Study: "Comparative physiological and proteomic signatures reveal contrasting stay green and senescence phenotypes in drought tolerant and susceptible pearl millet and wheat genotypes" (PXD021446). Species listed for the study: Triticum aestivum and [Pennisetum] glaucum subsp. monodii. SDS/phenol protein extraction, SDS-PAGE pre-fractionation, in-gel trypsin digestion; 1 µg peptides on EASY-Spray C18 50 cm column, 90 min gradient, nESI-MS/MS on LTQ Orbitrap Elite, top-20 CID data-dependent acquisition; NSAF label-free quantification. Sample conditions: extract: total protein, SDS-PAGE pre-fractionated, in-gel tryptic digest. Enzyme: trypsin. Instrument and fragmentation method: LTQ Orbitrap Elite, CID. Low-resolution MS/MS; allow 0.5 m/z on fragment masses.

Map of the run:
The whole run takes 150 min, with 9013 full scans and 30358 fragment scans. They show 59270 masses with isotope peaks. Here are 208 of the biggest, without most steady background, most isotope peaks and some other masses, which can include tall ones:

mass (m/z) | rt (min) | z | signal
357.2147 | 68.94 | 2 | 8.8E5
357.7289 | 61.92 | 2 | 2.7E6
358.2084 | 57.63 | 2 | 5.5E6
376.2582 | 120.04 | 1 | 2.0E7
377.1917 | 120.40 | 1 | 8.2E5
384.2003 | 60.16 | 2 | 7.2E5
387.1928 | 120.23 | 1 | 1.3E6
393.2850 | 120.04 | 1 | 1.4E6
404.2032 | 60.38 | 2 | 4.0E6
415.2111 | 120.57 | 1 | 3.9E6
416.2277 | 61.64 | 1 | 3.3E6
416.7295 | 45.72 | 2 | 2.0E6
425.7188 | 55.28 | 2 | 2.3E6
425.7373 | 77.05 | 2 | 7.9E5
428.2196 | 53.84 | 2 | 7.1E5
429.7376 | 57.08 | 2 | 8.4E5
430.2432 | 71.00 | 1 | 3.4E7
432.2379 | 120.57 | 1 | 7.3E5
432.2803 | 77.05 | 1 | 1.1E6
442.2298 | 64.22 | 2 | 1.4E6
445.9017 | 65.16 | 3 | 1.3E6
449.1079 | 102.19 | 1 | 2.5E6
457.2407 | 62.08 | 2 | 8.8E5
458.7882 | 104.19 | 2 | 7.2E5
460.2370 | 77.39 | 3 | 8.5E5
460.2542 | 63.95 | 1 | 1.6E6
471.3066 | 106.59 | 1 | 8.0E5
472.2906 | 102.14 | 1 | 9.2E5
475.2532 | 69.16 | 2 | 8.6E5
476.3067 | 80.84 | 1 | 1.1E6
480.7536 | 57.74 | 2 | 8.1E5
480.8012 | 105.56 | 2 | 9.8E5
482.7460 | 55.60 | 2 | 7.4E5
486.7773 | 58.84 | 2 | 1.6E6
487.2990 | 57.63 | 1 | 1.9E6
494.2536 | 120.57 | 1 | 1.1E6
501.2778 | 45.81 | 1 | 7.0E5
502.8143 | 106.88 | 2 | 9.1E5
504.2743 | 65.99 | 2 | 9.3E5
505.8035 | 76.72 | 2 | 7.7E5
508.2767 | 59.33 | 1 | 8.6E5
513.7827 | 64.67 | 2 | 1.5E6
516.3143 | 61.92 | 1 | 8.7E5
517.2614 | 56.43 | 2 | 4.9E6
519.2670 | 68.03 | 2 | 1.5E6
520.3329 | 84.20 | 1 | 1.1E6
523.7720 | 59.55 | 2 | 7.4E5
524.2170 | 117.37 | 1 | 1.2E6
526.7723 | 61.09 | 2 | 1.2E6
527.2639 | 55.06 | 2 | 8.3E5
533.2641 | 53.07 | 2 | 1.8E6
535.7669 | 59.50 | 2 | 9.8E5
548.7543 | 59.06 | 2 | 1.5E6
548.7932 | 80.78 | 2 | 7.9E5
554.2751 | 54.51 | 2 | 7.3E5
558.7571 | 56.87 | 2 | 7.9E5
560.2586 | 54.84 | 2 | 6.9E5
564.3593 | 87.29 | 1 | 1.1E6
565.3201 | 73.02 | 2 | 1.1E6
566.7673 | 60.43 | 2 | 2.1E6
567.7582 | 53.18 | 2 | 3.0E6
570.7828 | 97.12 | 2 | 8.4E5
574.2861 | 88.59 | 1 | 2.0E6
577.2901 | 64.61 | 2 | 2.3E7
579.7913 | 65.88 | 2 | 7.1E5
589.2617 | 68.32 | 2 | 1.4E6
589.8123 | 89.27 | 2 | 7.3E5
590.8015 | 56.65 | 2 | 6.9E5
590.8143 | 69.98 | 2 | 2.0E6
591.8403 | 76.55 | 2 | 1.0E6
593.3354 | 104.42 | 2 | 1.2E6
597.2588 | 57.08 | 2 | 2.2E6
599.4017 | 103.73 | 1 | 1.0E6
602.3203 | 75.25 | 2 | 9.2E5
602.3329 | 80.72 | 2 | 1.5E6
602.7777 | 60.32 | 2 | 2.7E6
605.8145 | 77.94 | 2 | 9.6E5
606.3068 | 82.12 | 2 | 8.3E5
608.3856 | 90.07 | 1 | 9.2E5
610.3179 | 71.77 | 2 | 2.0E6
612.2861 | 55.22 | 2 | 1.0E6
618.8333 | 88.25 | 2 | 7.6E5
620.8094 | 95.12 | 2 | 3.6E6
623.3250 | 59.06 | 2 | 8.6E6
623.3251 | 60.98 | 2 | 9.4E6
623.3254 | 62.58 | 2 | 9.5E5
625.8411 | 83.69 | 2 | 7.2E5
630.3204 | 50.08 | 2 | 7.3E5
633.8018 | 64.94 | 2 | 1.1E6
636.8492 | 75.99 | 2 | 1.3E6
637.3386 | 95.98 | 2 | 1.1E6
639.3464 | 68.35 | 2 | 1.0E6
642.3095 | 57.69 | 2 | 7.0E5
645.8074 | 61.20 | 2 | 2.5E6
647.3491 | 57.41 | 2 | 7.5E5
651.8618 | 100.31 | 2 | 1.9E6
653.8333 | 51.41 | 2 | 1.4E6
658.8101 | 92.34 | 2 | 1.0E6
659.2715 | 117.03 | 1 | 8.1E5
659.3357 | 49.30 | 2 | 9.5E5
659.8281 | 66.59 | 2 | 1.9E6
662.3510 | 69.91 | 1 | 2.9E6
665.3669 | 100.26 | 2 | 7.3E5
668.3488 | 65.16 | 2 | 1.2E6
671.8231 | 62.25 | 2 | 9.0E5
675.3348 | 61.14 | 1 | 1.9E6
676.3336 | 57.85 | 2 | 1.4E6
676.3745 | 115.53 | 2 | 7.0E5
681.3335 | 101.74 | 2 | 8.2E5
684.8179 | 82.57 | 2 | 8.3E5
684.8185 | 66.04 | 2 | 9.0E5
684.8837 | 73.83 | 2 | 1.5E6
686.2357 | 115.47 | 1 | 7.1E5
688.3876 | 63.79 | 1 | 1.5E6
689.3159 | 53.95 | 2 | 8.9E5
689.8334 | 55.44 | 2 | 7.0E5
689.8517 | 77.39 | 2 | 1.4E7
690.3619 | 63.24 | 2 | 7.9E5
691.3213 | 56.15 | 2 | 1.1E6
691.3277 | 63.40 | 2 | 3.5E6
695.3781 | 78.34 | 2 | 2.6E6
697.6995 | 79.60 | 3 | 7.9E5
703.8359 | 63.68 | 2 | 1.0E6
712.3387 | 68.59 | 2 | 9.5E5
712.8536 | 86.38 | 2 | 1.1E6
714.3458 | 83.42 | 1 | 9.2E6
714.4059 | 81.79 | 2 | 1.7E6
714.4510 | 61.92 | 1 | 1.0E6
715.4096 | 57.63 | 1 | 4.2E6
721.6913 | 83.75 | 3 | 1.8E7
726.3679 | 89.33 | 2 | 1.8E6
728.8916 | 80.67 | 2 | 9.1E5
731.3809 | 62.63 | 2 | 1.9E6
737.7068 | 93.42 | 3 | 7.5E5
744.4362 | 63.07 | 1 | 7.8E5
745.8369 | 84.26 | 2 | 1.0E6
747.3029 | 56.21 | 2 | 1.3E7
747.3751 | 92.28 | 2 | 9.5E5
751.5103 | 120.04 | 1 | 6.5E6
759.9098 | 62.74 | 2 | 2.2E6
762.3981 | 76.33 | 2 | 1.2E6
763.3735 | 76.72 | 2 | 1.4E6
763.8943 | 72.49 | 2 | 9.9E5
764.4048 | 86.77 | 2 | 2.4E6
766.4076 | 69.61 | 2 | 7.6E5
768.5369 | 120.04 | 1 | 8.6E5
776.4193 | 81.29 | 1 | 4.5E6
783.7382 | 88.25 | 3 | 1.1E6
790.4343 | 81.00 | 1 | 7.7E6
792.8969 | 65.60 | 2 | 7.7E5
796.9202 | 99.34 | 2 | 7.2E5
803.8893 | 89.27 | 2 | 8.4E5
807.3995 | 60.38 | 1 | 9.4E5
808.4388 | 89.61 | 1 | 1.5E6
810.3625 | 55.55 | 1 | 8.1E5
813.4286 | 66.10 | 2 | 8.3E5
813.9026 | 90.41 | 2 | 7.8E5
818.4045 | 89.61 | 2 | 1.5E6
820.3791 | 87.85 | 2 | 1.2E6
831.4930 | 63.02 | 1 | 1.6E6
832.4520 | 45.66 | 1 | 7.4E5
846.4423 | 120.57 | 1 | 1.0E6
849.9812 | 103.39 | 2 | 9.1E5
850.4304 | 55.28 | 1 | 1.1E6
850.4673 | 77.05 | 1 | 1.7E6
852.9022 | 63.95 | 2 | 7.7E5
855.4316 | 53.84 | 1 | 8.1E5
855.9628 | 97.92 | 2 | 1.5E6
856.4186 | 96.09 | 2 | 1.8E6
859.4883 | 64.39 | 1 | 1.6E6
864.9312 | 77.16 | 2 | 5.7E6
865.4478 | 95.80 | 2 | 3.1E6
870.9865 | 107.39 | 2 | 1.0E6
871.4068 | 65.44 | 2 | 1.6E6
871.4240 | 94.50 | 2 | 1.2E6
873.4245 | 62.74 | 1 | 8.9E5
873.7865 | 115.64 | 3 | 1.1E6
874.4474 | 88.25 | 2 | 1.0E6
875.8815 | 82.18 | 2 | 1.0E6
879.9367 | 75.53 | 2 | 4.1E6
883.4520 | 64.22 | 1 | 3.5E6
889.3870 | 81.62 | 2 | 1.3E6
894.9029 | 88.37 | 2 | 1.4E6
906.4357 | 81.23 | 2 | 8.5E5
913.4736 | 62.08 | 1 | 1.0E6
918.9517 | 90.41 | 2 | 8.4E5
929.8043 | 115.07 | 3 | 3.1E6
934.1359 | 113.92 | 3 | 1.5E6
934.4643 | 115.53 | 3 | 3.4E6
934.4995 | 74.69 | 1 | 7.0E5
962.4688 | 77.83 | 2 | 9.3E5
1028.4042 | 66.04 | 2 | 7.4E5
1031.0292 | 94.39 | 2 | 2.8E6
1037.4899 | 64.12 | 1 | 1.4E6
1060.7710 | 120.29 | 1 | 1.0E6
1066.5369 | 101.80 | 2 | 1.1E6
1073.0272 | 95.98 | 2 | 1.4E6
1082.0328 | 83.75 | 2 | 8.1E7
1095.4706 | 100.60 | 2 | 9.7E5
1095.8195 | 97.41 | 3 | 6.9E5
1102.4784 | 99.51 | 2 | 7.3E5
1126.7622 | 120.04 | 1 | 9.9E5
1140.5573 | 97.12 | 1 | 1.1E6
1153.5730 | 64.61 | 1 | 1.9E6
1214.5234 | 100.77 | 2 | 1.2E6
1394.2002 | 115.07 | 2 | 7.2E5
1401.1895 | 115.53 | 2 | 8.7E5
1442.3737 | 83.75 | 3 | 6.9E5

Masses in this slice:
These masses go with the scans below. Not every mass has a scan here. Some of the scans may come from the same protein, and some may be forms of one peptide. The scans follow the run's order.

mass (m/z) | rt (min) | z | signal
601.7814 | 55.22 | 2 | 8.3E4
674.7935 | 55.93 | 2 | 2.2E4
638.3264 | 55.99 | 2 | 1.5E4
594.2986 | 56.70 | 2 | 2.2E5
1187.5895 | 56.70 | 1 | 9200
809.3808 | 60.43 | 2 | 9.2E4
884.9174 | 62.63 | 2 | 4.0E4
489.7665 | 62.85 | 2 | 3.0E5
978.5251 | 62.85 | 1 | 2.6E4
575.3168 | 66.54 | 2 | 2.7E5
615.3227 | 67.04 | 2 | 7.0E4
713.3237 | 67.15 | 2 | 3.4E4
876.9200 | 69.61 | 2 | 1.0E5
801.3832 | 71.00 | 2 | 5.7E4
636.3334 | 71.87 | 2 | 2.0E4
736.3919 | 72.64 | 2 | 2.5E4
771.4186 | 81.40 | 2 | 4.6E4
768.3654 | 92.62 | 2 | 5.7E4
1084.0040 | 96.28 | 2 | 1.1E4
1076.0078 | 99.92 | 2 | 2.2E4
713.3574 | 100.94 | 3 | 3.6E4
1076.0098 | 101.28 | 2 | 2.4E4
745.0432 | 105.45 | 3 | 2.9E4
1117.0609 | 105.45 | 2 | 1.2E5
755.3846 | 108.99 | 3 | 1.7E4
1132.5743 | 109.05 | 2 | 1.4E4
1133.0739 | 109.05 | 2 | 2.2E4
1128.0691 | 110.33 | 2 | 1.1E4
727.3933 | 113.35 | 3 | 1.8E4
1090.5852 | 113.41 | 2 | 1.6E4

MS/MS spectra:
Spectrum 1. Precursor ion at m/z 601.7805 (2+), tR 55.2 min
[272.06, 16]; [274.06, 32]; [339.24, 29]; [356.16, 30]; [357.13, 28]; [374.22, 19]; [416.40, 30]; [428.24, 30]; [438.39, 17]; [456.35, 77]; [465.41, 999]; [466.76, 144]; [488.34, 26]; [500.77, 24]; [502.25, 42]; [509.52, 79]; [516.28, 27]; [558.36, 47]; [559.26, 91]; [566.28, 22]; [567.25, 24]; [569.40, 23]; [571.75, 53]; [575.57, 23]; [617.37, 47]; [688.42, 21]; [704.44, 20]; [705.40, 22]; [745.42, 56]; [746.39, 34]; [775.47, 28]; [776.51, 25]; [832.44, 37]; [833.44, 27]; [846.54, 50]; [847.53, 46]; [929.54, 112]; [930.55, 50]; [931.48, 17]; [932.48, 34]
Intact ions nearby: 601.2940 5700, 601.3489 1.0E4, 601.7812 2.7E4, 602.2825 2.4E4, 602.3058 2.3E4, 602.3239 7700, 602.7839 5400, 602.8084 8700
Likeliest peptide: WSPSGADQAAGR (98%)
Peak annotations: b2 (274.06), y4-H2O (356.16), y4 (374.22), y10++ (465.41), y5 (502.25), a6 (558.36), y6 (617.37), y7 (688.42), y8 (745.42), y8 13C (746.39), y9 (832.44), y10 (929.54), y10 13C (930.55)

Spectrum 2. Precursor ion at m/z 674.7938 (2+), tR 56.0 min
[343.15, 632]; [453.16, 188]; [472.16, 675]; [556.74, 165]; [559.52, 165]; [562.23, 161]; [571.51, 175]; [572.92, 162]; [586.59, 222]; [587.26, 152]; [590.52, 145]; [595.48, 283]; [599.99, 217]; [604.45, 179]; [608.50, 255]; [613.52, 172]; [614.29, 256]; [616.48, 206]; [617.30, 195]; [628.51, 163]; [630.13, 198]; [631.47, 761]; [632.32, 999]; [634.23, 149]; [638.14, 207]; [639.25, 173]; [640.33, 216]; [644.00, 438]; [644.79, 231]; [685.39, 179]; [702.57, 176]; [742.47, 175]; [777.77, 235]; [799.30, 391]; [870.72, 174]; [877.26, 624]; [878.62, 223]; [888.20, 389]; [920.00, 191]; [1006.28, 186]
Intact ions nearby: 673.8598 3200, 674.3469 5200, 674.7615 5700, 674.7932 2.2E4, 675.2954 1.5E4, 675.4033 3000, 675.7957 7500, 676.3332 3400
Likeliest peptide: (+42.01)-M(+15.99)DSSAGGGGVEPAR (99%)
Peak annotations: y3 (343.15), y4 (472.16), y7 (685.39), y9 (799.30), b10 (877.26), b11 (1006.28)

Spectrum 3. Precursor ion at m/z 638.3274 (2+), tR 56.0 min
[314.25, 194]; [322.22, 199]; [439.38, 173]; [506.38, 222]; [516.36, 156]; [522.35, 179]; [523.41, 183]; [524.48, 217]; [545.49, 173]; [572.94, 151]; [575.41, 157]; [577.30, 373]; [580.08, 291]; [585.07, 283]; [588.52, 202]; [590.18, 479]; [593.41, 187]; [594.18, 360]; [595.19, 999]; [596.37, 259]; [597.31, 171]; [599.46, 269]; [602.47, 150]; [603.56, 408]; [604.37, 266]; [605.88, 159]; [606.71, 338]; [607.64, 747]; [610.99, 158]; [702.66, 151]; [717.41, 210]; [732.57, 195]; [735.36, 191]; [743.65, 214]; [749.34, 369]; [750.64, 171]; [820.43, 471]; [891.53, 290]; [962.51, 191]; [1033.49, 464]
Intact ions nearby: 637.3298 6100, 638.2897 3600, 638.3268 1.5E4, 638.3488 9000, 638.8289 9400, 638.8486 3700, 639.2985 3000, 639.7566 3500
Likeliest peptide: AK(+43.01)AAAAATAMEAR (60%); else (+43.01)-AKAAAAATAMEAR (30%)
The doubt is over which residue is modified.
Peak annotations, assuming the first: b3 (314.25), y4 (506.38), y5 (577.30), y7 (749.34), y8 (820.43), y9 (891.53), y10 (962.51), y11 (1033.49)

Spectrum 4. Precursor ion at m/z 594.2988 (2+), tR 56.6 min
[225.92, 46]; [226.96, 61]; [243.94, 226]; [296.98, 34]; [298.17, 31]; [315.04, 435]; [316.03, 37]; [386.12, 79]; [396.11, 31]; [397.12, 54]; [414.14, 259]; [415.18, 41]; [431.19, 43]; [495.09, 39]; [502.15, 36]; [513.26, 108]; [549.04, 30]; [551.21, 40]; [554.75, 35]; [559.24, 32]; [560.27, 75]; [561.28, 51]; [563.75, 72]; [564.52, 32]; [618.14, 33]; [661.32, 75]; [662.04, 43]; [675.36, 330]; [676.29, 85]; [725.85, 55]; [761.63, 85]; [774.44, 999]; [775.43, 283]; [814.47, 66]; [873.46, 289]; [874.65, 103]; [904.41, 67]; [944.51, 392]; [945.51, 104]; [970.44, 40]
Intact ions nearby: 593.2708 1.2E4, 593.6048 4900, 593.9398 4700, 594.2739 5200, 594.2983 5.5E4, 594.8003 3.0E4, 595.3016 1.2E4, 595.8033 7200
Likeliest peptide: DQAVVDENVAK (99%)
Peak annotations: b2-NH3 (226.96), b2 (243.94), b3 (315.04), a4 (386.12), b4-H2O (396.11), b4-NH3 (397.12), b4 (414.14), b4 13C (415.18), y4 (431.19), b5 (513.26), y5 (560.27), y6 (675.36), y6 13C (676.29), y7 (774.44), y7 13C (775.43), y8 (873.46), y8 13C (874.65), y9 (944.51), y9 13C (945.51), b9 (970.44)

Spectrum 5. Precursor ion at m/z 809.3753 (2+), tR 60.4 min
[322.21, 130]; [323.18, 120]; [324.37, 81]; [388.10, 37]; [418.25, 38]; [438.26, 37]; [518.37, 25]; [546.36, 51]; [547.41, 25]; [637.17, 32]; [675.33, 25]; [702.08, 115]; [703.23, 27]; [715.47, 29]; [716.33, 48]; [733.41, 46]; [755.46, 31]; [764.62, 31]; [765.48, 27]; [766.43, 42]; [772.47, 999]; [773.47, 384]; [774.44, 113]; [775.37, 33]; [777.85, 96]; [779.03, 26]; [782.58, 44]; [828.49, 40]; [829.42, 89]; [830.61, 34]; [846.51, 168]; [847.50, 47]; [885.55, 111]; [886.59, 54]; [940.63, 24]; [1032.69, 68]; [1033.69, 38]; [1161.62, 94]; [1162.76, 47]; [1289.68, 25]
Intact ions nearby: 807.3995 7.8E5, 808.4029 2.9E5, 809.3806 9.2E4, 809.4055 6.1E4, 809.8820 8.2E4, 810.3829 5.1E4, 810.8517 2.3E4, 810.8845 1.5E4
Likeliest peptide: SQLQEM(+15.99)IPEQQDR (90%)
Peak annotations: y3 (418.25), y4 (546.36), y4 13C (547.41), y5 (675.33), y11++ (702.08), b6-H2O (715.47), b6-NH3 (716.33), b6 (733.41), y6-NH3 (755.46), y6 (772.47), y6 13C (773.47), b7-H2O (828.49), b7-NH3 (829.42), b7-NH3 13C (830.61), b7 (846.51), b7 13C (847.50), y7 (885.55), y7 13C (886.59), y8 (1032.69), y8 13C (1033.69), y9 (1161.62), y9 13C (1162.76), y10 (1289.68)

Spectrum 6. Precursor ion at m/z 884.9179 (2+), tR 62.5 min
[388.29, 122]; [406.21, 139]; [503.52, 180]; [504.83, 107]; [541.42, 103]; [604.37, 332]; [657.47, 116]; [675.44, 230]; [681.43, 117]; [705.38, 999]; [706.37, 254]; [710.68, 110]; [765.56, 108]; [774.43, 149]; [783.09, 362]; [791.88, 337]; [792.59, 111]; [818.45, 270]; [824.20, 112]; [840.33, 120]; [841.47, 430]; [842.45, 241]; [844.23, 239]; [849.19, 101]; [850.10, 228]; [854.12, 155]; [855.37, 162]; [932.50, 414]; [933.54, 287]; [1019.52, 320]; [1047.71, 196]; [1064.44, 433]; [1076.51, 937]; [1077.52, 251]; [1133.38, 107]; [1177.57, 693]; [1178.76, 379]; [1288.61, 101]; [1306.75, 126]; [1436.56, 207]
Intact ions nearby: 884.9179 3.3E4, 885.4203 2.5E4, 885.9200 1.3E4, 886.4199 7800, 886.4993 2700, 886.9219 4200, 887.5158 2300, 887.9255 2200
Likeliest peptide: SVM(+15.99)EETGSNITTDQLK (99%)
Peak annotations: y3 (388.29), y5 (604.37), y6 (705.38), y6 13C (706.37), y14-H2O++ (783.09), y14++ (791.88), y7 (818.45), y15++ (841.47), y8 (932.50), y8 13C (933.54), y9 (1019.52), b10 (1064.44), y10 (1076.51), y10 13C (1077.52), y11 (1177.57), y11 13C (1178.76), y12-H2O (1288.61), y12 (1306.75)

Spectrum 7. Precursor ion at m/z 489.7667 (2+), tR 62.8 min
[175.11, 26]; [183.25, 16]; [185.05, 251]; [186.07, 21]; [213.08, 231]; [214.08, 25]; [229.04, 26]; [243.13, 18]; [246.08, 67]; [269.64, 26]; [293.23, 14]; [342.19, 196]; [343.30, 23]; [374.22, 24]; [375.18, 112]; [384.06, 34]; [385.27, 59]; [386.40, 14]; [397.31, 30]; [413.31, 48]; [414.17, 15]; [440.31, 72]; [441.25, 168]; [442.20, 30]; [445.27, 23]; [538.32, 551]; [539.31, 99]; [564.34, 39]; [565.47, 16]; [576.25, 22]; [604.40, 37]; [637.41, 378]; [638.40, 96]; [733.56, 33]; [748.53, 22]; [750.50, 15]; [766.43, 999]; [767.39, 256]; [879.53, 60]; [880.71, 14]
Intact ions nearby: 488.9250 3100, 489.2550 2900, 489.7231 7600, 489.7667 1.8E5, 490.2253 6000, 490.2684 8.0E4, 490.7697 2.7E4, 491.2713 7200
Likeliest peptide: VLEVYEAR (99%)
Peak annotations: y1 (175.11), a2 (185.05), b2 (213.08), y2 (246.08), y4++ (269.64), b3 (342.19), y3 (375.18), a4 (413.31), y7++ (440.31), b4 (441.25), b4 13C (442.20), y4 (538.32), y4 13C (539.31), b5 (604.40), y5 (637.41), y5 13C (638.40), y6-H2O (748.53), y6 (766.43), y6 13C (767.39), y7 (879.53), y7 13C (880.71)

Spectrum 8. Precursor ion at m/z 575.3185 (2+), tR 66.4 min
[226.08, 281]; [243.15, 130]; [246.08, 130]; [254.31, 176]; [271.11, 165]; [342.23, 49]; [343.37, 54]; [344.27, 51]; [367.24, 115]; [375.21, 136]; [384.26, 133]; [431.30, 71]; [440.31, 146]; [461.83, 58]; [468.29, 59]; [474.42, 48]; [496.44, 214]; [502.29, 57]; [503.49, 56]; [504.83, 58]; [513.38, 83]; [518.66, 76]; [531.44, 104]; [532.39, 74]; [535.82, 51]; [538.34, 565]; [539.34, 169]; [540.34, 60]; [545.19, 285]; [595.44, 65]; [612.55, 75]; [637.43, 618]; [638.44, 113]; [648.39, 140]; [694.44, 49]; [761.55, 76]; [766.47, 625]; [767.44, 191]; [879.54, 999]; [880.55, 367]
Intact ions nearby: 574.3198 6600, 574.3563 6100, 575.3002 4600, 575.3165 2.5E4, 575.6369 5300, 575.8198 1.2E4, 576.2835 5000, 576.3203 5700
Against scan 7, this peptide measures about 171.10 Da heavier. The peaks in common include scan 7's y2, y3, y4, y5, y6, y7 and y7++. Moved by the same mass: that scan's b2 to 384.26 (b3 here), b3 to 513.38 (b4 here), b4 to 612.55 (b5 here).
Likeliest peptide: K(+43.01)VLEVYEAR (90%)
Peak annotations: a2 (243.15), y2 (246.08), b2-NH3 (254.31), b2 (271.11), b3-NH3 (367.24), y3 (375.21), b3 (384.26), y7-H2O++ (431.30), y7++ (440.31), b4-NH3 (496.44), b4 (513.38), y4 (538.34), y4 13C (539.34), b5-NH3 (595.44), b5 (612.55), y5 (637.43), y5 13C (638.44), y6 (766.47), y6 13C (767.44), y7 (879.54), y7 13C (880.55)

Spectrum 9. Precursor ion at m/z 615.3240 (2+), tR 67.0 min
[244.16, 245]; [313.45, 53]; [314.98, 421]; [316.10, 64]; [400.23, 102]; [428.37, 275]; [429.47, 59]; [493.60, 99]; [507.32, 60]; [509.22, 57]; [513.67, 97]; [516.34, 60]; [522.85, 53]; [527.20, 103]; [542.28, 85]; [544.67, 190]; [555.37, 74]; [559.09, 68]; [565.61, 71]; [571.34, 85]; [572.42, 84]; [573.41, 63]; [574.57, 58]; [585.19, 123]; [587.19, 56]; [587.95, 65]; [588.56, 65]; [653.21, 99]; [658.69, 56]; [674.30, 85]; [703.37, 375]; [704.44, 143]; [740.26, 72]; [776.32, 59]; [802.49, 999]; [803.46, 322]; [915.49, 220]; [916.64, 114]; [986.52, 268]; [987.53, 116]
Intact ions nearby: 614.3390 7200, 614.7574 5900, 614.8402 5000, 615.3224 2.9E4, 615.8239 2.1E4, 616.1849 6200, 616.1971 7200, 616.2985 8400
Likeliest peptide: DQAIVDENVVK (98%)
Peak annotations: b2 (244.16), b3 (314.98), a4 (400.23), b4 (428.37), b4 13C (429.47), b5-H2O (509.22), b5 (527.20), y5-NH3 (571.34), y6 (703.37), y6 13C (704.44), y7 (802.49), y7 13C (803.46), y8 (915.49), y8 13C (916.64), y9 (986.52), y9 13C (987.53)

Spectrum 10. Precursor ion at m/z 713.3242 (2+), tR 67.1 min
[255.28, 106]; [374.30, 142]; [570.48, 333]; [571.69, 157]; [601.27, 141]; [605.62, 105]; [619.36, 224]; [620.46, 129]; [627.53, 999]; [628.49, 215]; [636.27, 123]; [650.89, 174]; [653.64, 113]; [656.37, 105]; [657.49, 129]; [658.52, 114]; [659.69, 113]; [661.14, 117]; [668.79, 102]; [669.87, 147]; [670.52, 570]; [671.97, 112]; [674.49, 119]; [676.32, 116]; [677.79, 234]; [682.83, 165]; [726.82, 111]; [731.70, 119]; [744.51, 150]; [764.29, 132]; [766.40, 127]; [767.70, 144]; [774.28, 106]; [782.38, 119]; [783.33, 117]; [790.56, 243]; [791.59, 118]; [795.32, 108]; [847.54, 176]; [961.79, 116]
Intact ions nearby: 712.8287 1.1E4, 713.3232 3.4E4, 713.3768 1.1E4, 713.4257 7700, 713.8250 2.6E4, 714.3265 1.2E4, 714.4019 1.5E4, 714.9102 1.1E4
Likeliest peptide: SFDDNGYGPVQAR (99%)
Peak annotations: y3 (374.30), y5 (570.48), b6-NH3 (619.36), y6 (627.53), y6 13C (628.49), b6 (636.27), y12++ (669.87), b7-NH3 (782.38), y7 (790.56), y7 13C (791.59), y8 (847.54)

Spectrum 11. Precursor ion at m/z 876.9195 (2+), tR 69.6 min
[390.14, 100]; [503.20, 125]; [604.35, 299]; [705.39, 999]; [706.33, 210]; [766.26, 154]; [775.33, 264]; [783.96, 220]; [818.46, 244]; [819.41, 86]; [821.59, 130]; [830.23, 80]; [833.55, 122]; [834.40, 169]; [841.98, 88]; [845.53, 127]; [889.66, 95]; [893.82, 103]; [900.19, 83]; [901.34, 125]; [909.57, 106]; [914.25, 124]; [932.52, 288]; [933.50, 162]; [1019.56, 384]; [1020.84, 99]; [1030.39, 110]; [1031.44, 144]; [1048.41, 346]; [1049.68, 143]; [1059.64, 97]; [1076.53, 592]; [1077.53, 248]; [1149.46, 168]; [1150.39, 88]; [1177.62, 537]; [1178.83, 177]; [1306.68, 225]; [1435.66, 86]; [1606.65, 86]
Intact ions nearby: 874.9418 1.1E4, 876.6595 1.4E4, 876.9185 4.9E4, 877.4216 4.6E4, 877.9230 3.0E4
Against scan 6, the neutral mass is about 16.00 Da lighter. Recurring here: that scan's y5, y6, y7, y8, y9, y10, y11 and y12. Shifted by that mass, divided by the ion's charge: scan 6's b10 to 1048.41, y14++ to 783.96, y15++ to 833.55.
Likeliest peptide: SVMEETGSNITTDQLK (99%)
Peak annotations: y4 (503.20), y5 (604.35), y6 (705.39), y14++ (783.96), y7 (818.46), y7 13C (819.41), y15++ (833.55), y8 (932.52), y8 13C (933.50), y9 (1019.56), b10-H2O (1030.39), b10-NH3 (1031.44), b10 (1048.41), y10-NH3 (1059.64), y10 (1076.53), y10 13C (1077.53), b11 (1149.46), b11 13C (1150.39), y11 (1177.62), y12 (1306.68), y13 (1435.66), b15 (1606.65)

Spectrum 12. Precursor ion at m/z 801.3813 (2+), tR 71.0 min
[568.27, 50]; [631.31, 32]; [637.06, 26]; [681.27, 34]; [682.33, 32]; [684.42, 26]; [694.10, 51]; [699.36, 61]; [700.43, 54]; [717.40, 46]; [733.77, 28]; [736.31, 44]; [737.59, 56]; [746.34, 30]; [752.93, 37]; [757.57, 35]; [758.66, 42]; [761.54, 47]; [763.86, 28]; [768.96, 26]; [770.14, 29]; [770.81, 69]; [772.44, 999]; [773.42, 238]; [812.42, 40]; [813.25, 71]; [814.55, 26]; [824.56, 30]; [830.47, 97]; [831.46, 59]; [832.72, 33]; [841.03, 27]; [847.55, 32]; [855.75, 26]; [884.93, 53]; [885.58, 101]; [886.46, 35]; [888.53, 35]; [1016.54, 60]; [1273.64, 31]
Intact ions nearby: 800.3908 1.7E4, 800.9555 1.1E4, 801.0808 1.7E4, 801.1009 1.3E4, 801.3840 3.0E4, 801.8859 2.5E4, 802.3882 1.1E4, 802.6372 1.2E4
Relative to scan 5, this peptide measures about 15.99 Da lighter. Shared peaks include scan 5's y6 and y7. Shifted by that mass: that scan's b6 to 717.40, b7 to 830.47, y8 to 1016.54, y10 to 1273.64.
Likeliest peptide: SQLQEMIPEQQDR (99%)
Peak annotations: b5-H2O (568.27), b6-H2O (699.36), b6 (717.40), y6 (772.44), y6 13C (773.42), b7-H2O (812.42), b7 (830.47), b7 13C (831.46), y7 (885.58), y7 13C (886.46), y8 (1016.54), y10 (1273.64)

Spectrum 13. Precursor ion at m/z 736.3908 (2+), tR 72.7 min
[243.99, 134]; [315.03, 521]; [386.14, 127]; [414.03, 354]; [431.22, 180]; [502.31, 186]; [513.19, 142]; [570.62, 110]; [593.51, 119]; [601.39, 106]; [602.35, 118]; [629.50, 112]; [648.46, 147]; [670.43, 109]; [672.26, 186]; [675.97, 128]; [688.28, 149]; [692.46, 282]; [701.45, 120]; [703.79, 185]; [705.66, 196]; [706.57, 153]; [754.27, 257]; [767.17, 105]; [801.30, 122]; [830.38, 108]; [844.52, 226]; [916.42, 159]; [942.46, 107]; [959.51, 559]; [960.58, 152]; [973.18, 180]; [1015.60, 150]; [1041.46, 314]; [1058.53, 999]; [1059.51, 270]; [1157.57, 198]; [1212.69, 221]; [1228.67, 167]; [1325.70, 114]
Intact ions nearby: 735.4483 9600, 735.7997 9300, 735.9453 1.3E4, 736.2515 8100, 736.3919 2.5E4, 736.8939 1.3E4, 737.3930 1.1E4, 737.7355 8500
Relative to scan 4, the neutral mass is about 284.18 Da heavier. Recurring here: scan 4's b2, b3, b4 and b5. Shifted by that mass: scan 4's y5 to 844.52 (y7 here), y6 to 959.51 (y8 here), y7 to 1058.53 (y9 here), y8 to 1157.57 (y10 here), y9 to 1228.67 (y11 here).
Likeliest peptide: DQAVVDENVAK(+43.01)LK (90%)
Peak annotations: b2 (243.99), b3 (315.03), a4 (386.14), b4 (414.03), y3 (431.22), y4 (502.31), b5 (513.19), y5 (601.39), y7 (844.52), y8-NH3 or a9 (942.46), y8 (959.51), y8 13C (960.58), b10 (1041.46), y9 (1058.53), y9 13C (1059.51), y10 (1157.57), b11 (1212.69), y11 (1228.67), b12 (1325.70)

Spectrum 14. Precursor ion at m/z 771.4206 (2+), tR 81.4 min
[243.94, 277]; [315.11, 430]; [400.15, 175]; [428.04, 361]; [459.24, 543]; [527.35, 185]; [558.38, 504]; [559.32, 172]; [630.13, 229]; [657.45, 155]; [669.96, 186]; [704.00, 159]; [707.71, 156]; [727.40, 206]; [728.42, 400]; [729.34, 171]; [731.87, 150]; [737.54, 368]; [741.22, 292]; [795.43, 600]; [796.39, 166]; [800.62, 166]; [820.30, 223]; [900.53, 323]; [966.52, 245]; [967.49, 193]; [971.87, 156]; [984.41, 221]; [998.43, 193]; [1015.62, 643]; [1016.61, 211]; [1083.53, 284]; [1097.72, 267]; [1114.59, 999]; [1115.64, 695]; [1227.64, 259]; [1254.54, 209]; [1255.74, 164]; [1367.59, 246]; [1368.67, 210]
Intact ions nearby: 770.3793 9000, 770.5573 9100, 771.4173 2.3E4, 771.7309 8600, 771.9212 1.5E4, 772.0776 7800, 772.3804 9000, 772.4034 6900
Compared with scan 9, the neutral mass is about 312.19 Da heavier. Shared peaks include scan 9's b2, b3, b4 and b5. Moved by the same mass: that scan's y6 to 1015.62 (y8 here), y7 to 1114.59 (y9 here), y8 to 1227.64 (y10 here).
Likeliest peptide: DQAIVDENVVK(+43.01)LR (90%)
Peak annotations: b2 (243.94), b3 (315.11), a4 (400.15), b4 (428.04), y3 (459.24), b5 (527.35), y4 (558.38), y4 13C (559.32), y5 (657.45), y7 (900.53), b9 (984.41), y8-NH3 (998.43), y8 (1015.62), y8 13C (1016.61), b10 (1083.53), y9 (1114.59), y9 13C (1115.64), y10 (1227.64), b11 (1254.54), b12 (1367.59), b12 13C (1368.67)

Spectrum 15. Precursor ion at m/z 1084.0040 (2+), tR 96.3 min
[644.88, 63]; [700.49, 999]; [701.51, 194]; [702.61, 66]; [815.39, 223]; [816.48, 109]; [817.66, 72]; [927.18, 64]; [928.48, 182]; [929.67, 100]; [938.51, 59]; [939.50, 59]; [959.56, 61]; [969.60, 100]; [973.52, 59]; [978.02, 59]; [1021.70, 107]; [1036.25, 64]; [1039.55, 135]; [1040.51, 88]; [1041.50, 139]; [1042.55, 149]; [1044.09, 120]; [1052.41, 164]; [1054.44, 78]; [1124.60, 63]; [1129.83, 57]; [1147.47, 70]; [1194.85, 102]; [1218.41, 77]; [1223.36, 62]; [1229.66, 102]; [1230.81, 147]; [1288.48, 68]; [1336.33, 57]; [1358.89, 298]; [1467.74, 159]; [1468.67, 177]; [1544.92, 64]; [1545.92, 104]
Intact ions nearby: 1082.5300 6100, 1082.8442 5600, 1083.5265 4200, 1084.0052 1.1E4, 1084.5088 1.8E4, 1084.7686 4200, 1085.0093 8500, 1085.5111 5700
Likeliest peptide: GM(+15.99)TGM(+15.99)LWETSLLDPEEGIR (90%)
Peak annotations: y6 (700.49), y6 13C (701.51), y7 (815.39), y7 13C (816.48), y8 (928.48), y8 13C (929.67), b8 (938.51), b9 (1039.55), b9 13C (1040.51), y9 (1041.50), y11 (1229.66), y12 (1358.89), b13 (1467.74), b13 13C (1468.67), y13 (1544.92)

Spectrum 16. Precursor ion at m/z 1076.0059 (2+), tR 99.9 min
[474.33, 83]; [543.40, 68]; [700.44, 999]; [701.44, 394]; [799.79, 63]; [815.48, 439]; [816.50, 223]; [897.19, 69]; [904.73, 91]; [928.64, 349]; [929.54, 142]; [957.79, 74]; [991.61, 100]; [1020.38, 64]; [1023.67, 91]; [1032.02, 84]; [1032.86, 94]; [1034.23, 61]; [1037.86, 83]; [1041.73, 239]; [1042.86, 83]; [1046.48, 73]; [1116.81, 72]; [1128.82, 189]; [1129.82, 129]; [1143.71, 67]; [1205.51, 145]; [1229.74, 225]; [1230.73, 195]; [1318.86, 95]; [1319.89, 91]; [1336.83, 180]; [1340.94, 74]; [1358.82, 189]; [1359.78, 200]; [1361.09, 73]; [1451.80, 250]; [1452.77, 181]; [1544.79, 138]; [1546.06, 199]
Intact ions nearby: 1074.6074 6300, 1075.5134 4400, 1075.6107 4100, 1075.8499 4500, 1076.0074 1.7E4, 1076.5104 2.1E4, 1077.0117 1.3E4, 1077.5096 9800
Relative to scan 15, this peptide measures about 16.00 Da lighter. The peaks in common include that scan's y6, y7, y8, y9, y11, y12 and y13. Shifted by that mass: that scan's b13 to 1451.80.
Likeliest peptide: GM(+15.99)TGMLWETSLLDPEEGIR (55%); else GMTGM(+15.99)LWETSLLDPEEGIR (45%)
The doubt is over which residue is modified.
Peak annotations, assuming the first: y4 (474.33), y6 (700.44), y6 13C (701.44), y7 (815.48), y7 13C (816.50), y8 (928.64), y8 13C (929.54), y9-H2O or b9 (1023.67), y9 (1041.73), y9 13C (1042.86), y10 (1128.82), y10 13C (1129.82), y11 (1229.74), y11 13C (1230.73), b12 (1336.83), y12-H2O (1340.94), y12 (1358.82), y12 13C (1359.78), b13 (1451.80), b13 13C (1452.77), y13 (1544.79)

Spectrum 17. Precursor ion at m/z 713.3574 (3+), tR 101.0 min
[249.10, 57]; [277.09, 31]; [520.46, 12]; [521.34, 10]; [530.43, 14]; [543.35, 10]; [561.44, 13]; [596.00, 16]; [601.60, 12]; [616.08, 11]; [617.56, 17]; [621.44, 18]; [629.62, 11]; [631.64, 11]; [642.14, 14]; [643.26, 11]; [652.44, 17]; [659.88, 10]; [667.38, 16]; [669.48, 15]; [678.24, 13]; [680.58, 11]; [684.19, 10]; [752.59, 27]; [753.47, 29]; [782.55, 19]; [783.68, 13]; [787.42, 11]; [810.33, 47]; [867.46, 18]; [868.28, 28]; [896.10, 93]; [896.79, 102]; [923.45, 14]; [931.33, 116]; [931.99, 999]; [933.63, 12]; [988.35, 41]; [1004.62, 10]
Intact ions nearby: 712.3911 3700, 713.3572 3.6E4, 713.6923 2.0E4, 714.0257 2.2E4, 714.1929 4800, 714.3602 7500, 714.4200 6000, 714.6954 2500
Likeliest peptide: YLAGDDISLADLSHFPFTR (99%)
Peak annotations: a2 (249.10), b2 (277.09), y13++ (752.59), y16++ (896.10), y17++ (931.33), y18++ (988.35)

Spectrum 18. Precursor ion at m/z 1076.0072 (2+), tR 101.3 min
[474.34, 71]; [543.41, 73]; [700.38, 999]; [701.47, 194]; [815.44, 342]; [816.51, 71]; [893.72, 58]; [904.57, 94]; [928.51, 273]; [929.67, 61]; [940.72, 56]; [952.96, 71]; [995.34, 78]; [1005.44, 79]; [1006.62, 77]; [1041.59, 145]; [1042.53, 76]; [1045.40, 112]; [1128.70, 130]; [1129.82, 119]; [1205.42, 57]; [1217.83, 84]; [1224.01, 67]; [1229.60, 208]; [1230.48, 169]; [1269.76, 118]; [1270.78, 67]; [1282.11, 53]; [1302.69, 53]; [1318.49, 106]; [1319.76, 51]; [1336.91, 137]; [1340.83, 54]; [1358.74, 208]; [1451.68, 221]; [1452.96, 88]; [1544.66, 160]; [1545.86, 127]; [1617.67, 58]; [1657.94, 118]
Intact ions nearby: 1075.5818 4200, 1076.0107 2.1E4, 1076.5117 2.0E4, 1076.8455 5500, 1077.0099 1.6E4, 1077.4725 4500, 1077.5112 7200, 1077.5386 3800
Compared with scan 15, the neutral mass is about 15.99 Da lighter. The peaks in common include scan 15's y6, y7, y8, y9, y11, y12 and y13. Shifted by that mass: that scan's b13 to 1451.68.
Likeliest peptide: GM(+15.99)TGMLWETSLLDPEEGIR (55%); else GMTGM(+15.99)LWETSLLDPEEGIR (40%)
The doubt is over which residue is modified.
Peak annotations, assuming the first: y4 (474.34), y6 (700.38), y6 13C (701.47), y7 (815.44), y7 13C (816.51), y8 (928.51), y8 13C (929.67), b9-H2O (1005.44), y9 (1041.59), y9 13C (1042.53), y10 (1128.70), b11-H2O (1205.42), y11 (1229.60), y11 13C (1230.48), y12-H2O (1340.83), y12 (1358.74), b13 (1451.68), y13 (1544.66), y13 13C (1545.86), y14 (1657.94)

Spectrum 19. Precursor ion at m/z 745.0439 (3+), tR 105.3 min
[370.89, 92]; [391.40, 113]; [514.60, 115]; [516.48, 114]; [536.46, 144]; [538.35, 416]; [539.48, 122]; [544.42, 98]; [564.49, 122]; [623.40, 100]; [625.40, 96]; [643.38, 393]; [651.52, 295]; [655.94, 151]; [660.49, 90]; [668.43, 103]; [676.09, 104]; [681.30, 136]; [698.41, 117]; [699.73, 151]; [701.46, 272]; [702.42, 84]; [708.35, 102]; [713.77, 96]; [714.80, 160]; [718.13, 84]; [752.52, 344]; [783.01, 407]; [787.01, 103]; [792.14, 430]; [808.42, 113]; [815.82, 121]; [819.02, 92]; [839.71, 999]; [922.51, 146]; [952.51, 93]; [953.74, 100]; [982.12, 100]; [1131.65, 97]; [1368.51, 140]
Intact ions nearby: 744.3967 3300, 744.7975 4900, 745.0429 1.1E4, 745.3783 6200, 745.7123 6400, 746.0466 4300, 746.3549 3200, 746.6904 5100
Likeliest peptide: NPFGQVPVLEDGDLTLFESR (65%); else NPFGQVPVLEDGDLTIFESR (25%)
The I/L forms fit the peaks equally well.
Peak annotations, assuming the first: y3 (391.40), y4 (538.35), y4 13C (539.48), b5 (544.42), b6-H2O (625.40), b6 (643.38), y5 (651.52), b13-H2O++ (676.09), y6 (752.52), b15-H2O++ (783.01), y14-H2O++ (787.01), b15++ (792.14), b8 or b16-H2O++ (839.71), b9 (952.51)

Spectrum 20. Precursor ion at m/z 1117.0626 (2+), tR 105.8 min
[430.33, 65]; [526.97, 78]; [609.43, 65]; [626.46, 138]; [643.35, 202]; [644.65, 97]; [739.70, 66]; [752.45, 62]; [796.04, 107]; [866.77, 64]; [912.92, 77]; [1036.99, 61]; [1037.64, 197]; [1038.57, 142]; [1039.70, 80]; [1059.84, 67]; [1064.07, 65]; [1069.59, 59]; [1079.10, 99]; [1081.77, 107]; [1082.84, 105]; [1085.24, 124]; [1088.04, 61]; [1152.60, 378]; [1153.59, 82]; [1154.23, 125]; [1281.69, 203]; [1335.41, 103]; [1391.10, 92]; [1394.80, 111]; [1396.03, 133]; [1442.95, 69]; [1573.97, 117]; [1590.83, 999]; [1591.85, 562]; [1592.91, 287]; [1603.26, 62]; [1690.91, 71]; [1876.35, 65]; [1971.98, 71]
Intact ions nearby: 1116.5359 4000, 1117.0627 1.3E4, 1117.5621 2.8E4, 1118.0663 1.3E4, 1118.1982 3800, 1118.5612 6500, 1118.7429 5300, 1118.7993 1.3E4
Likeliest peptide: NPFGQVPVLEDGDLTLFESR (65%); else NPFGQVPVLEDGDLTIFESR (25%)
The I/L forms fit the peaks equally well.
Peak annotations, assuming the first: b6-NH3 (626.46), b6 (643.35), y6 (752.45), y14++ (796.04), y9 (1037.64), y9 13C (1038.57), b10 (1081.77), y10 (1152.60), y10 13C (1153.59), y11 (1281.69), y12 (1394.80), y14 (1590.83), y14 13C (1591.85), b18 (1971.98)

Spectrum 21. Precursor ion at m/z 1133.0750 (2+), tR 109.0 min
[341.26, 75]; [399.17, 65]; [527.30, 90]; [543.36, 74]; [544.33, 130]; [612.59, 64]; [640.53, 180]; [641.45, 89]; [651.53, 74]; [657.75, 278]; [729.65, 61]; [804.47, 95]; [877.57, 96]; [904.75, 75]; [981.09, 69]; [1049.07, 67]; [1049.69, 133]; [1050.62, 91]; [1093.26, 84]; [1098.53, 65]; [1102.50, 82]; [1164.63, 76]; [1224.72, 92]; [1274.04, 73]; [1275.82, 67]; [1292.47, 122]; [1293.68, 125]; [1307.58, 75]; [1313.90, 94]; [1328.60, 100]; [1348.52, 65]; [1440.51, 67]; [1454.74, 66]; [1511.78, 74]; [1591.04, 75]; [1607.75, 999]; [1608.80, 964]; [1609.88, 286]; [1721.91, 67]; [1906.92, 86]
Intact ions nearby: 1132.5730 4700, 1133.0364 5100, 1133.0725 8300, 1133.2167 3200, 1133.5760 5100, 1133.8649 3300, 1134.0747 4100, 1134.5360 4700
Likeliest peptide: NPFGQIPAFQDGDLLLFESR as its M+1 isotope (85%)
Peak annotations: b3-H2O (341.26), b4-NH3 (399.17), b5-NH3 (527.30), b5 (544.33), b6-NH3 (640.53), b6-NH3 13C (641.45), y5 (651.53), y14++ (804.47), y7 (877.57), y9 (1049.69), y9 13C (1050.62), y10 (1164.63), y11-NH3 (1275.82), y11 (1292.47), y14 (1607.75), y14 13C (1608.80)

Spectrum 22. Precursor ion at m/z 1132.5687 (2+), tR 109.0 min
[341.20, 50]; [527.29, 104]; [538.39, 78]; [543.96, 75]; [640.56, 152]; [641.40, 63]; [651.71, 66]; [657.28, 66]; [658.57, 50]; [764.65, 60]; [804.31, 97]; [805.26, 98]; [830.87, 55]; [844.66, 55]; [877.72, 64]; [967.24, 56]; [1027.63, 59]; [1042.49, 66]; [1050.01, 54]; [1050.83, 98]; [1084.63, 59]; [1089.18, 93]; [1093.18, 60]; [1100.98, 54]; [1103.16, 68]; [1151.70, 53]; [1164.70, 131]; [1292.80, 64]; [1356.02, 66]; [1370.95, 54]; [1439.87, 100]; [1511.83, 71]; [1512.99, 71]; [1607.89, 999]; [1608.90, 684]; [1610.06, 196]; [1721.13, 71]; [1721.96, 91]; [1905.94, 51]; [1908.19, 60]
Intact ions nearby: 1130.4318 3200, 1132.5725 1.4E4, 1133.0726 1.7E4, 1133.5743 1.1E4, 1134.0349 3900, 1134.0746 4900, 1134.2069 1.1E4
Likeliest peptide: NPFGQIPAFQDGDLLLFESR (90%); else NPFGQIPAFQDGDLILFESR (5%)
The I/L forms fit the peaks equally well.
Peak annotations, assuming the first: b3-H2O (341.20), b5-NH3 (527.29), y4 (538.39), b6-NH3 (640.56), b6-NH3 13C (641.40), y5 (651.71), b6 (657.28), y6 (764.65), y14++ (804.31), y7 (877.72), y10 (1164.70), y11 (1292.80), y12 (1439.87), y14 (1607.89), y14 13C (1608.90), y15 (1721.13), y15 13C (1721.96), y17 (1905.94)

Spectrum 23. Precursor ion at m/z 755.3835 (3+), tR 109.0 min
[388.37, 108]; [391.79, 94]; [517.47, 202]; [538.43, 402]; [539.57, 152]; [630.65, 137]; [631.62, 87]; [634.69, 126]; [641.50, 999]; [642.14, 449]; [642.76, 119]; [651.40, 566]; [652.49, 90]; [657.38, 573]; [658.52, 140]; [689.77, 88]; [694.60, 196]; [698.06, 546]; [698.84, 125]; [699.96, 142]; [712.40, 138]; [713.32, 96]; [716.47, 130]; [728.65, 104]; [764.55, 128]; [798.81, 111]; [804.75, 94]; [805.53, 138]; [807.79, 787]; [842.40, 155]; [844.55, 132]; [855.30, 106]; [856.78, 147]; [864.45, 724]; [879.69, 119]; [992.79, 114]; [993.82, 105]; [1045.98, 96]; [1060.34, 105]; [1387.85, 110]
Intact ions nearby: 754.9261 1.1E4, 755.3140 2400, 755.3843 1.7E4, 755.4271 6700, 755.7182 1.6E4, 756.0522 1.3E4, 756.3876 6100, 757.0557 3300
Same neutral mass as scan 22, in a different charge state and at about the same time. The peaks in common include scan 22's b6, y4, y5, y6 and y14++.
Likeliest peptide: NPFGQIPAFQDGDLLLFESR (85%); else NPFGQIPAFQDGDLILFESR (5%)
The I/L forms fit the peaks equally well.
Peak annotations, assuming the first: y4 (538.43), y4 13C (539.57), y5 (651.40), y5 13C (652.49), b6 (657.38), b6 13C (658.52), b13++ (694.60), y6 (764.55), y14++ (804.75), b15++ (807.79), b16-H2O++ (855.30), y8 (992.79), b19++ (1045.98), b13 (1387.85)

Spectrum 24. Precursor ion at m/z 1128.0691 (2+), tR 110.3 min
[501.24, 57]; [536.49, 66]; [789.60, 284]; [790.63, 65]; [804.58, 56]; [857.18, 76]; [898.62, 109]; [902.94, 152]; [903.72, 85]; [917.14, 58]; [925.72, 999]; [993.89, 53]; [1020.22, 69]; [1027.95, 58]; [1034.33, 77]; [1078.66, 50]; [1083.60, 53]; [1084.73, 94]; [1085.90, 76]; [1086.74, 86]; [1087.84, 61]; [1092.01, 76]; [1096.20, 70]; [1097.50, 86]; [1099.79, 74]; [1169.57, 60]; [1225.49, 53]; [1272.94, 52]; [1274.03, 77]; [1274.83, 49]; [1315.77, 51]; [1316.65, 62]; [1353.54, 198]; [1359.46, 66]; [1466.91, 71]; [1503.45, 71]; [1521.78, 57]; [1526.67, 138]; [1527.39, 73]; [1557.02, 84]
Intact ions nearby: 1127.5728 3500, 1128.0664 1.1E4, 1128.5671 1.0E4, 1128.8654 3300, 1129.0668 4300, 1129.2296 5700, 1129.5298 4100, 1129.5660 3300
Likeliest peptide: no confident match

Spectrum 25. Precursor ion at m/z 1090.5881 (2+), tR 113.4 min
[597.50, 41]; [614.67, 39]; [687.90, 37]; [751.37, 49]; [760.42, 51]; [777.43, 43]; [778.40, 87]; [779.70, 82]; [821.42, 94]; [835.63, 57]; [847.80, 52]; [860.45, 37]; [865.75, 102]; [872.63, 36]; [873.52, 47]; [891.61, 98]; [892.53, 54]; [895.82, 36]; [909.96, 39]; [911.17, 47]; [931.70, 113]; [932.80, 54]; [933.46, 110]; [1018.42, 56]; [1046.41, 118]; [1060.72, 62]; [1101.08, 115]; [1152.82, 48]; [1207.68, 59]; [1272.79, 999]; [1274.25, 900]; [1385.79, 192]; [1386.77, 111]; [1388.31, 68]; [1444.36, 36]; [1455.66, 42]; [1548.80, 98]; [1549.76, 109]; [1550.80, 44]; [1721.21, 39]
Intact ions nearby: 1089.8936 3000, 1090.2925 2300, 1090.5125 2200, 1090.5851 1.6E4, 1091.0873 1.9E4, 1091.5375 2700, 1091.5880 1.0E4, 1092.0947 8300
Likeliest peptide: EFALK(+43.01)YLPEDPLFQLVSK (35%)
Peak annotations: b6-H2O (777.43), b6-NH3 (778.40), y14++ (860.45), b7-NH3 (891.61), b7-NH3 13C (892.53), y8 (931.70), y8 13C (932.80), y9 (1046.41), y11 (1272.79), y12 (1385.79), y12 13C (1386.77), y13 (1548.80), y13 13C (1549.76)

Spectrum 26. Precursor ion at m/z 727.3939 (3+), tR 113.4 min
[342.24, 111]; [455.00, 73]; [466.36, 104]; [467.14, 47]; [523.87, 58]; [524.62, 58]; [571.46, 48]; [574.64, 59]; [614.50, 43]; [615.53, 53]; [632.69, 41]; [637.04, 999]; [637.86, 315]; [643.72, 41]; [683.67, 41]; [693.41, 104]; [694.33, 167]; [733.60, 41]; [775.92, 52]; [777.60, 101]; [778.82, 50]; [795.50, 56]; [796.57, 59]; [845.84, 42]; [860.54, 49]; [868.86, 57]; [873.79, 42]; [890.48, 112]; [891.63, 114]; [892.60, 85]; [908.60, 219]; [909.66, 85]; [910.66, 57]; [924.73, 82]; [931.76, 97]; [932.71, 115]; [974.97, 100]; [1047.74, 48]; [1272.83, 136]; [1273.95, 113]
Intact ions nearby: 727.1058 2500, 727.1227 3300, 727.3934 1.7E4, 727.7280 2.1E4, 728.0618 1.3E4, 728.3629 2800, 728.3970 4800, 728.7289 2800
Likeliest peptide: EFALK(+43.01)YLPEDPLFQLVSK (40%)
Peak annotations: b7++ (455.00), y8++ (466.36), y9++ (523.87), y5 (574.64), b5-H2O (614.50), b5-NH3 (615.53), b5 (632.69), y11++ (637.04), y12++ (693.41), b6-H2O (777.60), b6 (795.50), y14++ (860.54), b7-H2O (890.48), b7-NH3 (891.63), b7 (908.60), b7 13C (909.66), b15++ (924.73), y8 (931.76), y11 (1272.83), y11 13C (1273.95)

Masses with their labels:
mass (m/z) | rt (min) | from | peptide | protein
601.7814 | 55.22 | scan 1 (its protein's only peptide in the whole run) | WSPSGADQAAGR | chitinase (A0A9R1JUP8) (rests on one peptide)
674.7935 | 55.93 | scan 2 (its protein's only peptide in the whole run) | (+42.01)-M(+15.99)DSSAGGGGVEPAR | J domain-containing protein (A0A1D5V018) (rests on one peptide)
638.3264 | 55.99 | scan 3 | AK(+43.01)AAAAATAMEAR (site uncertain) | SHSP domain-containing protein (A0A1D5RXL2)
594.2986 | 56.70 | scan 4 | DQAVVDENVAK | glutathione transferase (A0A3B5XWD1)
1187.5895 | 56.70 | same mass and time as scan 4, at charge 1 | DQAVVDENVAK | glutathione transferase (A0A3B5XWD1)
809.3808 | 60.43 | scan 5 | SQLQEM(+15.99)IPEQQDR | Citrate synthase (A0A3B6NNP8)
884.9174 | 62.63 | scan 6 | SVM(+15.99)EETGSNITTDQLK | Citrate synthase (A0A3B6NNP8)
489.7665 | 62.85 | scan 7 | VLEVYEAR | glutathione transferase (A0A3B5XWD1)
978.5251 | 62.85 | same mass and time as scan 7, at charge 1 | VLEVYEAR | glutathione transferase (A0A3B5XWD1)
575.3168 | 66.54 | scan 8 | K(+43.01)VLEVYEAR | glutathione transferase (A0A3B5XWD1)
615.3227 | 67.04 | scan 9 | DQAIVDENVVK | a variant or close relative of glutathione transferase (A0A3B5XWD1)
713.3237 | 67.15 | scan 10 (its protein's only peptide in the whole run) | SFDDNGYGPVQAR | a variant or close relative of Subtilisin-like protease (A0A3B6S890) (rests on one peptide)
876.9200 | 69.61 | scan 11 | SVMEETGSNITTDQLK | Citrate synthase (A0A3B6NNP8)
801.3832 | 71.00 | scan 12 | SQLQEMIPEQQDR | Citrate synthase (A0A3B6NNP8)
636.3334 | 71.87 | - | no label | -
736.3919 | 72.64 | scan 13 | DQAVVDENVAK(+43.01)LK | glutathione transferase (A0A3B5XWD1)
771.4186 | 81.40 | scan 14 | DQAIVDENVVK(+43.01)LR | a variant or close relative of glutathione transferase (A0A3B5XWD1)
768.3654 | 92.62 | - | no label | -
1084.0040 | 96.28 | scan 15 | GM(+15.99)TGM(+15.99)LWETSLLDPEEGIR | Citrate synthase (A0A3B6NNP8)
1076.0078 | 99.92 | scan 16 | GM(+15.99)TGMLWETSLLDPEEGIR (site uncertain) | Citrate synthase (A0A3B6NNP8)
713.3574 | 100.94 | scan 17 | YLAGDDISLADLSHFPFTR | glutathione transferase (A0A3B5XWD1)
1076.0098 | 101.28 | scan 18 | GM(+15.99)TGMLWETSLLDPEEGIR (site uncertain) | Citrate synthase (A0A3B6NNP8)
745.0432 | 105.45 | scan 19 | NPFGQVPVLEDGDLTLFESR (I or L uncertain) | glutathione transferase (A0A3B5XWD1)
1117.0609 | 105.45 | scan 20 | NPFGQVPVLEDGDLTLFESR (I or L uncertain) | glutathione transferase (A0A3B5XWD1)
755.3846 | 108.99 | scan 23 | NPFGQIPAFQDGDLLLFESR | a variant or close relative of glutathione transferase (A0A3B5XWD1)
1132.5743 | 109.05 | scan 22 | NPFGQIPAFQDGDLLLFESR | a variant or close relative of glutathione transferase (A0A3B5XWD1)
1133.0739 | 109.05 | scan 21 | NPFGQIPAFQDGDLLLFESR as its M+1 isotope | a variant or close relative of glutathione transferase (A0A3B5XWD1)
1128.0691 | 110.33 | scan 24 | no label | -
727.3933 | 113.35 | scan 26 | EFALK(+43.01)YLPEDPLFQLVSK (only a guess) | Citrate synthase (A0A3B6NNP8), if the peptide is right
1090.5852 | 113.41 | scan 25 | EFALK(+43.01)YLPEDPLFQLVSK (only a guess) | Citrate synthase (A0A3B6NNP8), if the peptide is right

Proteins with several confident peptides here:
- Scans 4, 7, 8, 9, 13, 14, 17, 19, 20, 21, 22 and 23: 9 peptides of glutathione transferase (LOC123038652, A0A3B5XWD1, Triticum aestivum) or of its close relatives.
- Scans 5, 6, 11, 12, 15, 16 and 18: 3 peptides of Citrate synthase (LOC123144240, A0A3B6NNP8, Triticum aestivum). These scans cover residues 42-54, 81-99 and 320-335 of its 472 residues. Scans 25 and 26 may belong here too.